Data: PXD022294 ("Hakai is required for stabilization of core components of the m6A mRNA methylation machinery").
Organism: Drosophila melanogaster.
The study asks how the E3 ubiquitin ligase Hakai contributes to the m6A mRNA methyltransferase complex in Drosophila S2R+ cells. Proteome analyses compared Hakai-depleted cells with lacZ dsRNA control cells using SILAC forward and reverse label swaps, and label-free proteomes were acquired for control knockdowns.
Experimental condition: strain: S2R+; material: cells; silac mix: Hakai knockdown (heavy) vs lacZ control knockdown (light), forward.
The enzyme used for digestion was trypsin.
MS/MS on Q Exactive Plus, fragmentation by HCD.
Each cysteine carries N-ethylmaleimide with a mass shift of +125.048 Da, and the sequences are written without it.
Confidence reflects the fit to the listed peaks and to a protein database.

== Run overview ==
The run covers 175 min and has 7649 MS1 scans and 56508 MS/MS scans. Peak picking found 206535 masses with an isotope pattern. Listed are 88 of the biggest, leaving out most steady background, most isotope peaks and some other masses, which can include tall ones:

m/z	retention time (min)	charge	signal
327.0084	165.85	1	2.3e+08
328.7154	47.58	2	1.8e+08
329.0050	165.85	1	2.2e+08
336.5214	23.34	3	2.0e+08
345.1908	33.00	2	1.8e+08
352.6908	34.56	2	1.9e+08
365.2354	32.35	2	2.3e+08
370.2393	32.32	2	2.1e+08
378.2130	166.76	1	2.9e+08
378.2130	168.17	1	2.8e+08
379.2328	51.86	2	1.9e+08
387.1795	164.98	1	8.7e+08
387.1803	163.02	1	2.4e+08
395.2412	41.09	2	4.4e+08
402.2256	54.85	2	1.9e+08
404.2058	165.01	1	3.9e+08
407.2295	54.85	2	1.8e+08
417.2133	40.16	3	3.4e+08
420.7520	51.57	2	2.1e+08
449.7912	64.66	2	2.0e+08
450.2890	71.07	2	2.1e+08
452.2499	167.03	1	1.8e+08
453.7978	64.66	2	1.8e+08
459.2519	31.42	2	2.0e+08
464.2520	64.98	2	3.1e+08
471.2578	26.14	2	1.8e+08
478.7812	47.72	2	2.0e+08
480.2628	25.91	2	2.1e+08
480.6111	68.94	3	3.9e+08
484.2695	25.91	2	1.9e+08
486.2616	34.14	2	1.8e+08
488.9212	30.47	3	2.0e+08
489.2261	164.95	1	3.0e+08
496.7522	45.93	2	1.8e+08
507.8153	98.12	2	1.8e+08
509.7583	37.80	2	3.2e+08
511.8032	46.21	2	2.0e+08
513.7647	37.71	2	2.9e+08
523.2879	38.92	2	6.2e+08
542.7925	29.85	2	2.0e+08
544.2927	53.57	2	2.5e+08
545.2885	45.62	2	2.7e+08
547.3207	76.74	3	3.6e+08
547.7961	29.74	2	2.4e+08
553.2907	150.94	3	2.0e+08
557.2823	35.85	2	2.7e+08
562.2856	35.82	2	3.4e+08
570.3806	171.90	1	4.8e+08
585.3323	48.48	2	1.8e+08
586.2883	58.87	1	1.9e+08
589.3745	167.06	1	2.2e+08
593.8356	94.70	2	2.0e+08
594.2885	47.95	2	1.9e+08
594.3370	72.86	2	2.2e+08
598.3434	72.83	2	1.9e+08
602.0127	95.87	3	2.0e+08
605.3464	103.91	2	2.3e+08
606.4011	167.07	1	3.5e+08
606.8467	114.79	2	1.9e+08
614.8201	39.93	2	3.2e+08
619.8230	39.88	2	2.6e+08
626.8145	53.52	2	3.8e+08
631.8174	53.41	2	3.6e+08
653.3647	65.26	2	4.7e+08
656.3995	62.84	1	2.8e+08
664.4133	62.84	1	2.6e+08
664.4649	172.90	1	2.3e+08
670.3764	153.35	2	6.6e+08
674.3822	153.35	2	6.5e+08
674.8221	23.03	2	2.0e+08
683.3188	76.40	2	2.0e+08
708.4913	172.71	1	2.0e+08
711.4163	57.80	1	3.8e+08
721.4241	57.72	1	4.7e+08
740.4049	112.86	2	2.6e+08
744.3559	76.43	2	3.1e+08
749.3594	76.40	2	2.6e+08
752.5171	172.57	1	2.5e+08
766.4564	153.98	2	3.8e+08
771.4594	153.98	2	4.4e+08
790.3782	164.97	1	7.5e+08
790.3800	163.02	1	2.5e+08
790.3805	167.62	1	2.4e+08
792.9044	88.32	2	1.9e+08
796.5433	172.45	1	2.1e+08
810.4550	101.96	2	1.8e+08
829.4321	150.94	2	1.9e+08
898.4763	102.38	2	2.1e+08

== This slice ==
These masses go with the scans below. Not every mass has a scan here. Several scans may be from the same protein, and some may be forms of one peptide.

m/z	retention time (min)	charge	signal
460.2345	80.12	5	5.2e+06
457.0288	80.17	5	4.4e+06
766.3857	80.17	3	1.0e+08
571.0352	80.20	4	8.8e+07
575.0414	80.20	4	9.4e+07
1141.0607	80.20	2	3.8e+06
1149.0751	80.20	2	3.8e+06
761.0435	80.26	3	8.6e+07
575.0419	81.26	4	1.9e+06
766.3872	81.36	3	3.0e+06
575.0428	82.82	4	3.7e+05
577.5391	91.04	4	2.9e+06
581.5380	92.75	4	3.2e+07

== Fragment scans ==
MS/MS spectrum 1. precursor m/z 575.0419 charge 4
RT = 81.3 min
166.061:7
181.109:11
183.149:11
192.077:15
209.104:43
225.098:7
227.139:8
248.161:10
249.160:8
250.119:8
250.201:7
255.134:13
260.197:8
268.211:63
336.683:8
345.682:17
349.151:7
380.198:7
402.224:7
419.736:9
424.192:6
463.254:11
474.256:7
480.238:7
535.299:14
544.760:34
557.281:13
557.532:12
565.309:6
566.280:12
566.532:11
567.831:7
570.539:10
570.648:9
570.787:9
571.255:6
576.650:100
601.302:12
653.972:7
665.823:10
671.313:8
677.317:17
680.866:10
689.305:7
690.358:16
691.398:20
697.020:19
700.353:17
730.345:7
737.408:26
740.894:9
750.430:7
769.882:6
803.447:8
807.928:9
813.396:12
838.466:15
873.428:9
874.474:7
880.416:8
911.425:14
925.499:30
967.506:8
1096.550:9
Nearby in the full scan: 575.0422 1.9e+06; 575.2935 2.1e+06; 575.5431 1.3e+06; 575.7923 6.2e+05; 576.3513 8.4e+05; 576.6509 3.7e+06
Labelled peaks: 181.109 [a2]; 209.104 [b2]; 225.098 [internal HS]; 250.201 [y2-H2O]; 268.211 [y2]; 336.683 [b7^2]; 380.198 [b8^2]; 419.736 [y7^2]; 424.192 [internal GK[Label:13C(6)15N(2)]DD]; 480.238 [b10^2]; 535.299 [b6]; 544.760 [b11^2]; 557.281 [y20^4]; 557.532 [y20^4 isotope]; 570.539 [precursor-H2O^4]; 570.787 [precursor-NH3^4]; 601.302 [b12^2]; 665.823 [b13^2]; 677.317 [b19^3]; 691.398 [y6]; 697.020 [y19^3]; 730.345 [b14^2]; 769.882 [y13^2]; 813.396 [y14^2]; 838.466 [y7]; 967.506 [y8]; 1096.550 [y9]
Candidate peptides: {"AHGIGVHSAEEIEEFGK[Label:13C(6)15N(2)]DDLK[Label:13C(6)15N(2)]": "99%"}
Protein: Failed axon connections (fax, Q95RI5)

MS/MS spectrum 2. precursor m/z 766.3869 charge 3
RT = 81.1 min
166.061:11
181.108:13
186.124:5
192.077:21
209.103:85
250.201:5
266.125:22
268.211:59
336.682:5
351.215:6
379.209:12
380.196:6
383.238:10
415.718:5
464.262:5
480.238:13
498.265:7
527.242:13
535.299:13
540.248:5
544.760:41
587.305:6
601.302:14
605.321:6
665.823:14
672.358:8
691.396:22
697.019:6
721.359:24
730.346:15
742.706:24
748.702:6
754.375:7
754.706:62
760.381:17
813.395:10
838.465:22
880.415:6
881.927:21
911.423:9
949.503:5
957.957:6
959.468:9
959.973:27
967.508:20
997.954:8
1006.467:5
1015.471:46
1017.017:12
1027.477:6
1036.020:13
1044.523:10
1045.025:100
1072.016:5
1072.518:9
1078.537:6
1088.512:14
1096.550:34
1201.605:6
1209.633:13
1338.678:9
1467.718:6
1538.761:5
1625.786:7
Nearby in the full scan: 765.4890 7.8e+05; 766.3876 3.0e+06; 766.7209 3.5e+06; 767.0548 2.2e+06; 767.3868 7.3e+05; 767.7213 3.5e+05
The same neutral mass as scan 1, in a different charge state and at about the same time. Recurring here: scan 1's b14^2, y2, y6, y7, y8, y9, y14^2 and y19^3.
Labelled peaks: 181.108 [a2]; 209.103 [b2]; 250.201 [y2-H2O]; 266.125 [b3]; 268.211 [y2]; 336.682 [b7^2]; 351.215 [a4]; 379.209 [b4]; 380.196 [b8^2]; 383.238 [y3]; 415.718 [b9^2]; 480.238 [b10^2]; 498.265 [y4]; 535.299 [b6]; 544.760 [b11^2]; 601.302 [b12^2]; 605.321 [y10^2]; 665.823 [b13^2]; 672.358 [b7]; 691.396 [y6]; 697.019 [y19^3]; 730.346 [b14^2]; 742.706 [y20^3]; 760.381 [precursor-H2O^3]; 813.395 [y14^2]; 838.465 [y7]; 881.927 [y15^2]; 949.503 [y8-H2O]; 957.957 [b18^2]; 959.468 [b10]; 959.973 [y17^2]; 967.508 [y8]; 1006.467 [b19-H2O^2]; 1015.471 [b19^2]; 1036.020 [y19-H2O^2]; 1045.025 [y19^2]; 1072.016 [b20^2]; 1072.518 [b20^2 isotope]; 1078.537 [y9-H2O]; 1088.512 [b11]; 1096.550 [y9]; 1201.605 [b12]; 1209.633 [y10]; 1338.678 [y11]; 1467.718 [y12]; 1538.761 [y13]; 1625.786 [y14]
Candidate peptides: {"AHGIGVHSAEEIEEFGK[Label:13C(6)15N(2)]DDLK[Label:13C(6)15N(2)]": "99%"}
Protein: Failed axon connections (fax, Q95RI5)

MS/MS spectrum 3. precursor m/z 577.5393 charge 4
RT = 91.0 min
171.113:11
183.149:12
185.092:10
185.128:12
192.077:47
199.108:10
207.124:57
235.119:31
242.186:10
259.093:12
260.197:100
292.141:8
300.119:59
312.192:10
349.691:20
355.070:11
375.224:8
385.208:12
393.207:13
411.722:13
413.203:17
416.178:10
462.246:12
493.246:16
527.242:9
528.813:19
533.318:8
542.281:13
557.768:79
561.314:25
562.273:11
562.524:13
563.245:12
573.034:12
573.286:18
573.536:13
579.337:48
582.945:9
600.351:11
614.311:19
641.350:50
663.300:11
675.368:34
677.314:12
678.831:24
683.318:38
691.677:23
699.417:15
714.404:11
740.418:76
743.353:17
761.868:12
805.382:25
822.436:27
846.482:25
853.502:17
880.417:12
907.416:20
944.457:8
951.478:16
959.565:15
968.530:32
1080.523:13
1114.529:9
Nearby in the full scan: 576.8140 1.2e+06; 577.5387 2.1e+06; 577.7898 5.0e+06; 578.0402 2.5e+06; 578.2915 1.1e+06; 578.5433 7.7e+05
Labelled peaks: 171.113 [internal GI]; 207.124 [a2]; 235.119 [b2]; 242.186 [y2-H2O]; 259.093 [internal EE]; 260.197 [y2]; 292.141 [b3]; 349.691 [b7^2]; 375.224 [y3]; 393.207 [b8^2]; 411.722 [y7^2]; 416.178 [internal GKDD]; 462.246 [b5]; 493.246 [b10^2]; 533.318 [a6]; 557.768 [b11^2]; 561.314 [b6]; 573.034 [precursor-H2O^4]; 573.286 [precursor-NH3^4]; 573.536 [precursor-NH3^4 isotope]; 582.945 [y15^3]; 614.311 [b12^2]; 675.368 [y6]; 678.831 [b13^2]; 683.318 [b19^3]; 691.677 [y19^3]; 743.353 [b14^2]; 761.868 [y13^2]; 805.382 [y14^2]; 822.436 [y7]; 951.478 [y8]; 1080.523 [y9]; 1114.529 [b11]
Candidate peptides: {"[Delta:H(2)C(2)]-AHGIGVHSAEEIEEFGKDDLK": "80%"}
Protein: Failed axon connections (fax, Q95RI5), if the peptide is right

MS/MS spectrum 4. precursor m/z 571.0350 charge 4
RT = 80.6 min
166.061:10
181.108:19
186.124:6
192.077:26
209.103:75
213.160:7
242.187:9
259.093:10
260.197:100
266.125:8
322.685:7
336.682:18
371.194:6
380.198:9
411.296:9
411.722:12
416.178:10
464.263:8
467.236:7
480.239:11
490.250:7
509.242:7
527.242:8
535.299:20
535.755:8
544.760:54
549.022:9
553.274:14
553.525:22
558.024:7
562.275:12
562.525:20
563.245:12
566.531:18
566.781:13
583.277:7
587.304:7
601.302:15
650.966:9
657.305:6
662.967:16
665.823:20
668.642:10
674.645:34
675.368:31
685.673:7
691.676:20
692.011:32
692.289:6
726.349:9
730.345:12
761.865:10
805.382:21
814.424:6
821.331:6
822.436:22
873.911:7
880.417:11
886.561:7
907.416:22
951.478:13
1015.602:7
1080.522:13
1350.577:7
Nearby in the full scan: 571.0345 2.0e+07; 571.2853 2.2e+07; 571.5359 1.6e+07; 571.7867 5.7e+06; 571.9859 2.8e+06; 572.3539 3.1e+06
Relative to scan 1, the neutral mass is about 16.03 Da lighter. Recurring here: scan 1's b6, b7^2, b8^2, b10^2, b11^2, b12^2, b13^2 and b14^2. Moved by the same mass, divided by the ion's charge: that scan's y6 to 675.368, y7 to 822.436, y7^2 to 411.722, y8 to 951.478, y9 to 1080.522.
Labelled peaks: 181.108 [a2]; 186.124 [internal GK]; 209.103 [b2]; 242.187 [y2-H2O]; 259.093 [internal EE]; 260.197 [y2]; 266.125 [b3]; 336.682 [b7^2]; 371.194 [b8-H2O^2]; 380.198 [b8^2]; 411.722 [y7^2]; 416.178 [internal GKDD]; 467.236 [y8-H2O^2]; 480.239 [b10^2]; 490.250 [y4]; 535.299 [b6]; 535.755 [b11-H2O^2]; 544.760 [b11^2]; 553.274 [y20^4]; 553.525 [y20^4 isotope]; 566.531 [precursor-H2O^4]; 566.781 [precursor-NH3^4]; 601.302 [b12^2]; 665.823 [b13^2]; 674.645 [b19^3]; 675.368 [y6]; 691.676 [y19^3]; 692.011 [y19^3 isotope]; 726.349 [y12^2]; 730.345 [b14^2]; 761.865 [y13^2]; 805.382 [y14^2]; 822.436 [y7]; 873.911 [y15^2]; 951.478 [y8]; 1080.522 [y9]
Candidate peptides: {"AHGIGVHSAEEIEEFGKDDLK": "99%"}
Protein: Failed axon connections (fax, Q95RI5)

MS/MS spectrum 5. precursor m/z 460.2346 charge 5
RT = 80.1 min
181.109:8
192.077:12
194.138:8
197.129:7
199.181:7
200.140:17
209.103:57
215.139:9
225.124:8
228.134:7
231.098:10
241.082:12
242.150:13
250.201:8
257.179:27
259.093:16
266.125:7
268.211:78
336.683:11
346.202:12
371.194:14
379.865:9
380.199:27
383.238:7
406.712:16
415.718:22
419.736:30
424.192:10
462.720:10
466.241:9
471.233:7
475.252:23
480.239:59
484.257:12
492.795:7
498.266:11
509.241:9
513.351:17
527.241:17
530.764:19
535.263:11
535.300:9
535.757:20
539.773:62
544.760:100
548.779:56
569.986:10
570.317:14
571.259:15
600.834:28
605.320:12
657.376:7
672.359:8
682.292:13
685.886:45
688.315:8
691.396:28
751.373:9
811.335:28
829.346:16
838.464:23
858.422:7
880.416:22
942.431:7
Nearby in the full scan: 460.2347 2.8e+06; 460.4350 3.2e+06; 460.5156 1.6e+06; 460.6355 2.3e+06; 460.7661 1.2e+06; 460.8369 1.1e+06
The same neutral mass as scan 1, in a different charge state. The peaks in common include that scan's b7^2, b8^2, b10^2, b11^2, y2, y6, y7 and y7^2.
Labelled peaks: 181.109 [a2]; 194.138 [internal GK[Label:13C(6)15N(2)]]; 209.103 [b2]; 228.134 [internal GIG]; 231.098 [internal EE-CO]; 241.082 [internal EE-H2O]; 250.201 [y2-H2O]; 259.093 [internal EE]; 266.125 [b3]; 268.211 [y2]; 336.683 [b7^2]; 346.202 [y6^2]; 371.194 [b8-H2O^2]; 380.199 [b8^2]; 383.238 [y3]; 406.712 [b9-H2O^2]; 415.718 [b9^2]; 419.736 [y7^2]; 424.192 [internal GK[Label:13C(6)15N(2)]DD]; 471.233 [b10-H2O^2]; 475.252 [y8-H2O^2]; 480.239 [b10^2]; 484.257 [y8^2]; 498.266 [y4]; 535.300 [b6]; 535.757 [b11-H2O^2]; 539.773 [y9-H2O^2]; 544.760 [b11^2]; 548.779 [y9^2]; 605.320 [y10^2]; 672.359 [b7]; 691.396 [y6]; 838.464 [y7]
Candidate peptides: {"AHGIGVHSAEEIEEFGK[Label:13C(6)15N(2)]DDLK[Label:13C(6)15N(2)]": "99%"}
Protein: Failed axon connections (fax, Q95RI5)

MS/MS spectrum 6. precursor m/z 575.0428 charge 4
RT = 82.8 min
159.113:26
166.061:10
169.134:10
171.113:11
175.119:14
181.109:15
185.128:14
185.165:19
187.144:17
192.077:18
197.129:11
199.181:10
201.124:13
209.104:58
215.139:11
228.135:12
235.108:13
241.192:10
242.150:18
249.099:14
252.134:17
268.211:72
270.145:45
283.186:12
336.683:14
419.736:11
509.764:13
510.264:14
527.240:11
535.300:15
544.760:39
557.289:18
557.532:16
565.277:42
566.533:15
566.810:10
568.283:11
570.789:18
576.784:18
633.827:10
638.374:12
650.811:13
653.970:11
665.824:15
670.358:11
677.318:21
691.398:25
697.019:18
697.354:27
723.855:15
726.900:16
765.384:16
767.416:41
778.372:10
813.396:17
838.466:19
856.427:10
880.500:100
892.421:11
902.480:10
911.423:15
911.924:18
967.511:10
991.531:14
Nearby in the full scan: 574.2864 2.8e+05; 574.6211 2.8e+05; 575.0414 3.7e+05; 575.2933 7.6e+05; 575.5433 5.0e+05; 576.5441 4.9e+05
The same neutral mass as scan 2, at another charge, but 2 min later. Recurring here: scan 2's b11^2, b13^2, y2, y6, y7, y8, y14^2 and y19^3.
Labelled peaks: 181.109 [a2]; 209.104 [b2]; 228.135 [internal GIG]; 268.211 [y2]; 336.683 [b7^2]; 419.736 [y7^2]; 535.300 [b6]; 544.760 [b11^2]; 570.789 [precursor-NH3^4]; 665.824 [b13^2]; 677.318 [b19^3]; 691.398 [y6]; 697.019 [y19^3]; 697.354 [y19^3 isotope]; 813.396 [y14^2]; 838.466 [y7]; 967.511 [y8]
Candidate peptides: {"AHGIGVHSAEEIEEFGK[Label:13C(6)15N(2)]DDLK[Label:13C(6)15N(2)]": "90%"}
Protein: Failed axon connections (fax, Q95RI5)

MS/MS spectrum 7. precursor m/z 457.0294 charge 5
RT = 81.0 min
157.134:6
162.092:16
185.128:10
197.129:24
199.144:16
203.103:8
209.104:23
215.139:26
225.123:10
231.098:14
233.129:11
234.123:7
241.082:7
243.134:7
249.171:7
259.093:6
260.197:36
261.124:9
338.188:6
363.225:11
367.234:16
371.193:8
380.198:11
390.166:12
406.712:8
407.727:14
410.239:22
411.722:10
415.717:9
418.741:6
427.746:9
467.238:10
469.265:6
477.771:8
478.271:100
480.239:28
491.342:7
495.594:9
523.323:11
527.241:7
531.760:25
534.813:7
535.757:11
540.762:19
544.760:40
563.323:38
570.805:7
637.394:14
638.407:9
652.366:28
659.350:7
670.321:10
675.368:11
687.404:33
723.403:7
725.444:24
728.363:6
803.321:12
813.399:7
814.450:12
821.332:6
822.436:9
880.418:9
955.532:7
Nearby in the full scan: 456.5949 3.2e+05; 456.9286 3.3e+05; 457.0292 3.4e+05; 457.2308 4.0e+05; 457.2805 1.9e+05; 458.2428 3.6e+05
The same neutral mass as scan 4, in a different charge state and at about the same time. The peaks in common include scan 4's b2, b8^2, b10^2, b11^2, y2, y6, y7 and y7^2.
Labelled peaks: 209.104 [b2]; 260.197 [y2]; 338.188 [y6^2]; 371.193 [b8-H2O^2]; 380.198 [b8^2]; 406.712 [b9-H2O^2]; 411.722 [y7^2]; 415.717 [b9^2]; 467.238 [y8-H2O^2]; 480.239 [b10^2]; 531.760 [y9-H2O^2]; 535.757 [b11-H2O^2]; 540.762 [y9^2]; 544.760 [b11^2]; 675.368 [y6]; 822.436 [y7]
Candidate peptides: {"AHGIGVHSAEEIEEFGKDDLK": "90%"}
Protein: Failed axon connections (fax, Q95RI5)

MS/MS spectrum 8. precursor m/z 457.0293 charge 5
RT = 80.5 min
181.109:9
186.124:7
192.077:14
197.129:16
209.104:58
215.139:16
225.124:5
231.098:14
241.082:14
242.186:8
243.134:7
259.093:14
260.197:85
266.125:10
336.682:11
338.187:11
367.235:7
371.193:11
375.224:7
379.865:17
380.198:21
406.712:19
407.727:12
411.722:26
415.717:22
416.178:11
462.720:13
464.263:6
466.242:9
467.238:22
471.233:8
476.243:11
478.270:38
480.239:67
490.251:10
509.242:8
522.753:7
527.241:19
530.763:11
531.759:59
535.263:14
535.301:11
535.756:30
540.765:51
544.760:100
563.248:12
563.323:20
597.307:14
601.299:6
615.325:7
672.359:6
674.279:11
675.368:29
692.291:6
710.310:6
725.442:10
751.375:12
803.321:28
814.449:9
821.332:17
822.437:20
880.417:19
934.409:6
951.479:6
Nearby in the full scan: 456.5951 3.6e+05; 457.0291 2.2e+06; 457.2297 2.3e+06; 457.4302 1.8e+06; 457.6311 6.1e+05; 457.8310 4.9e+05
Same precursor as scan 7 and at about the same time. Recurring here: scan 7's b10^2, b11^2, y2, y6, y6^2, y7, y7^2 and y9^2.
Labelled peaks: 181.109 [a2]; 186.124 [internal GK]; 209.104 [b2]; 215.139 [internal EI-CO]; 225.124 [internal EI-H2O]; 231.098 [internal EE-CO]; 241.082 [internal EE-H2O]; 242.186 [y2-H2O]; 243.134 [internal EI]; 259.093 [internal EE]; 260.197 [y2]; 266.125 [b3]; 336.682 [b7^2]; 338.187 [y6^2]; 371.193 [b8-H2O^2]; 375.224 [y3]; 380.198 [b8^2]; 406.712 [b9-H2O^2]; 411.722 [y7^2]; 415.717 [b9^2]; 416.178 [internal GKDD]; 467.238 [y8-H2O^2]; 471.233 [b10-H2O^2]; 476.243 [y8^2]; 480.239 [b10^2]; 490.251 [y4]; 531.759 [y9-H2O^2]; 535.301 [b6]; 535.756 [b11-H2O^2]; 540.765 [y9^2]; 544.760 [b11^2]; 597.307 [y10^2]; 601.299 [b12^2]; 672.359 [b7]; 675.368 [y6]; 822.437 [y7]; 951.479 [y8]
Candidate peptides: {"AHGIGVHSAEEIEEFGKDDLK": "99%"}
Protein: Failed axon connections (fax, Q95RI5)

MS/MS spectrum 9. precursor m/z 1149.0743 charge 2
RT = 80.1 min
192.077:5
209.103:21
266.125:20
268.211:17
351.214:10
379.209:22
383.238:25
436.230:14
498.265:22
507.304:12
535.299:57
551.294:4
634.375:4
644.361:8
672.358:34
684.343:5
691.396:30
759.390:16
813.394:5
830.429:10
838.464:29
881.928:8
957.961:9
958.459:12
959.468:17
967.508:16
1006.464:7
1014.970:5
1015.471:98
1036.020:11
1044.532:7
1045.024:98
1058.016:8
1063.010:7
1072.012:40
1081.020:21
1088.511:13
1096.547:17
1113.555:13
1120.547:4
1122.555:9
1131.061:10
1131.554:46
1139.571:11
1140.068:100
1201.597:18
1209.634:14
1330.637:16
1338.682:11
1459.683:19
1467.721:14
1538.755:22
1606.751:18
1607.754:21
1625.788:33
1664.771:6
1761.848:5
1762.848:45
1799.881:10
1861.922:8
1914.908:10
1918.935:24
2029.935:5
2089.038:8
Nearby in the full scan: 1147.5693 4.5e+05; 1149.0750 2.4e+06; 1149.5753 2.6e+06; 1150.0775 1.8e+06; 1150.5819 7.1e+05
The same neutral mass as scan 5, in a different charge state and at about the same time. Shared peaks include scan 5's b3, b6, b7, y2, y3, y4, y6 and y7.
Labelled peaks: 209.103 [b2]; 266.125 [b3]; 268.211 [y2]; 351.214 [a4]; 379.209 [b4]; 383.238 [y3]; 436.230 [b5]; 498.265 [y4]; 507.304 [a6]; 535.299 [b6]; 634.375 [y5]; 644.361 [a7]; 672.358 [b7]; 691.396 [y6]; 759.390 [b8]; 813.394 [y14^2]; 830.429 [b9]; 838.464 [y7]; 881.928 [y15^2]; 957.961 [b18^2]; 958.459 [b18^2 isotope]; 959.468 [b10]; 967.508 [y8]; 1006.464 [b19-H2O^2]; 1015.471 [b19^2]; 1036.020 [y19-H2O^2]; 1045.024 [y19^2]; 1063.010 [b20-H2O^2]; 1072.012 [b20^2]; 1088.511 [b11]; 1096.547 [y9]; 1113.555 [y20^2]; 1140.068 [precursor-H2O^2]; 1201.597 [b12]; 1209.634 [y10]; 1330.637 [b13]; 1338.682 [y11]; 1459.683 [b14]; 1467.721 [y12]; 1538.755 [y13]; 1606.751 [b15]; 1607.754 [b15 isotope]; 1625.788 [y14]; 1762.848 [y15]; 1799.881 [b17]; 1861.922 [y16]; 1914.908 [b18]; 1918.935 [y17]; 2029.935 [b19]; 2089.038 [y19]
Candidate peptides: {"AHGIGVHSAEEIEEFGK[Label:13C(6)15N(2)]DDLK[Label:13C(6)15N(2)]": "99%"}
Protein: Failed axon connections (fax, Q95RI5)

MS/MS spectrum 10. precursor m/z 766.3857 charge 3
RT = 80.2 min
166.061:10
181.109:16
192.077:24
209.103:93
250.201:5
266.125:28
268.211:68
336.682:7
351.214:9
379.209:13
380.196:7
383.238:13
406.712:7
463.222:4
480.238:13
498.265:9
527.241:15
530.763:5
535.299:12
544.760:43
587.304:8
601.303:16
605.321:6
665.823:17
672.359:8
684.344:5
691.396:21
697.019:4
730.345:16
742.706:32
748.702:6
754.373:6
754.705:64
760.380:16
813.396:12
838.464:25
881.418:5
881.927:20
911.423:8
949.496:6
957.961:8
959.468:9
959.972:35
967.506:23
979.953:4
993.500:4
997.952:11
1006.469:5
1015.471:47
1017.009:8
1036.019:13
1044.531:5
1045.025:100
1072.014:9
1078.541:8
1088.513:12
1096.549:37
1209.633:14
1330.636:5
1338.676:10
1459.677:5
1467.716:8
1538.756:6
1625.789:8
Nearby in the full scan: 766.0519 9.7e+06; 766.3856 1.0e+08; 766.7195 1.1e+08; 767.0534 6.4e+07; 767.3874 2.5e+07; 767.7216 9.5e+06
The same neutral mass as scan 9, in a different charge state and at about the same time. The peaks in common include scan 9's y10, y11, y12, y13, y14, y14^2, y15^2 and y19^2.
Labelled peaks: 181.109 [a2]; 209.103 [b2]; 250.201 [y2-H2O]; 266.125 [b3]; 268.211 [y2]; 336.682 [b7^2]; 351.214 [a4]; 379.209 [b4]; 380.196 [b8^2]; 383.238 [y3]; 406.712 [b9-H2O^2]; 480.238 [b10^2]; 498.265 [y4]; 535.299 [b6]; 544.760 [b11^2]; 601.303 [b12^2]; 605.321 [y10^2]; 665.823 [b13^2]; 672.359 [b7]; 691.396 [y6]; 697.019 [y19^3]; 730.345 [b14^2]; 742.706 [y20^3]; 760.380 [precursor-H2O^3]; 813.396 [y14^2]; 838.464 [y7]; 881.927 [y15^2]; 949.496 [y8-H2O]; 957.961 [b18^2]; 959.468 [b10]; 959.972 [y17^2]; 967.506 [y8]; 1006.469 [b19-H2O^2]; 1015.471 [b19^2]; 1036.019 [y19-H2O^2]; 1045.025 [y19^2]; 1072.014 [b20^2]; 1078.541 [y9-H2O]; 1088.513 [b11]; 1096.549 [y9]; 1209.633 [y10]; 1330.636 [b13]; 1338.676 [y11]; 1459.677 [b14]; 1467.716 [y12]; 1538.756 [y13]; 1625.789 [y14]
Candidate peptides: {"AHGIGVHSAEEIEEFGK[Label:13C(6)15N(2)]DDLK[Label:13C(6)15N(2)]": "99%"}
Protein: Failed axon connections (fax, Q95RI5)

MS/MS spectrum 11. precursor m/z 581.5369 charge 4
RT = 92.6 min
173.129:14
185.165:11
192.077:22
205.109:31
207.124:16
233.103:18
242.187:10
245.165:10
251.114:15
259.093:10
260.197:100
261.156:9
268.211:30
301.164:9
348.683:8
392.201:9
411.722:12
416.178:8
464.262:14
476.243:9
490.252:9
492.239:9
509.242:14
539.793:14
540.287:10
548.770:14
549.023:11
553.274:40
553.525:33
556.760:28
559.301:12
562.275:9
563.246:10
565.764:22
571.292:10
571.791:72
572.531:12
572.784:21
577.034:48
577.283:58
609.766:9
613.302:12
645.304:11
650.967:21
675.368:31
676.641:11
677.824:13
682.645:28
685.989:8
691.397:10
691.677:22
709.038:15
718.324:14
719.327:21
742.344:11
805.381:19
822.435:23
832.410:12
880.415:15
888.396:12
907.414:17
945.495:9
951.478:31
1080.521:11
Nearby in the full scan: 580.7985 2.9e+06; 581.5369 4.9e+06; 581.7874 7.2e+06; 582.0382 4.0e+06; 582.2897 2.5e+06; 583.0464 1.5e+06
Labelled peaks: 233.103 [b2-H2O]; 242.187 [y2-H2O]; 251.114 [b2]; 259.093 [internal EE]; 260.197 [y2]; 301.164 [y5-NH3^2]; 348.683 [b7-H2O^2]; 392.201 [b8-H2O^2]; 411.722 [y7^2]; 416.178 [internal GKDD]; 476.243 [y8^2]; 490.252 [y4]; 492.239 [b10-H2O^2]; 553.274 [y20^4]; 553.525 [y20^4 isotope]; 556.760 [b11-H2O^2]; 559.301 [b6-H2O]; 565.764 [b11^2]; 577.034 [precursor-H2O^4]; 577.283 [precursor-NH3^4]; 613.302 [b12-H2O^2]; 675.368 [y6]; 677.824 [b13-H2O^2]; 691.677 [y19^3]; 742.344 [b14-H2O^2]; 805.381 [y14^2]; 822.435 [y7]; 951.478 [y8]; 1080.521 [y9]
Candidate peptides: {"[Acetyl]-AHGIGVHSAEEIEEFGKDDLK": "35%"}
Protein: Failed axon connections (fax, Q95RI5), if the peptide is right

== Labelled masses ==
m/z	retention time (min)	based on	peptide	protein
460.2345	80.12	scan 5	AHGIGVHSAEEIEEFGK[Label:13C(6)15N(2)]DDLK[Label:13C(6)15N(2)]	fax
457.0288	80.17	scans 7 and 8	AHGIGVHSAEEIEEFGKDDLK	fax
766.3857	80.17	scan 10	AHGIGVHSAEEIEEFGK[Label:13C(6)15N(2)]DDLK[Label:13C(6)15N(2)]	fax
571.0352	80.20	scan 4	AHGIGVHSAEEIEEFGKDDLK	fax
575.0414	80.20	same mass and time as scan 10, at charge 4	AHGIGVHSAEEIEEFGK[Label:13C(6)15N(2)]DDLK[Label:13C(6)15N(2)]	fax
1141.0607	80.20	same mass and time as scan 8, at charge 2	AHGIGVHSAEEIEEFGKDDLK	fax
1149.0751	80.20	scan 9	AHGIGVHSAEEIEEFGK[Label:13C(6)15N(2)]DDLK[Label:13C(6)15N(2)]	fax
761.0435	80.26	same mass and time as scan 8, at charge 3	AHGIGVHSAEEIEEFGKDDLK	fax
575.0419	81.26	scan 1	AHGIGVHSAEEIEEFGK[Label:13C(6)15N(2)]DDLK[Label:13C(6)15N(2)]	fax
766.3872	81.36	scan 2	AHGIGVHSAEEIEEFGK[Label:13C(6)15N(2)]DDLK[Label:13C(6)15N(2)]	fax
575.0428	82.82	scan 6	AHGIGVHSAEEIEEFGK[Label:13C(6)15N(2)]DDLK[Label:13C(6)15N(2)]	fax
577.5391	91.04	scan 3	[Delta:H(2)C(2)]-AHGIGVHSAEEIEEFGKDDLK (uncertain)	fax, if the peptide is right
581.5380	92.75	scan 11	[Acetyl]-AHGIGVHSAEEIEEFGKDDLK (only a guess)	fax, if the peptide is right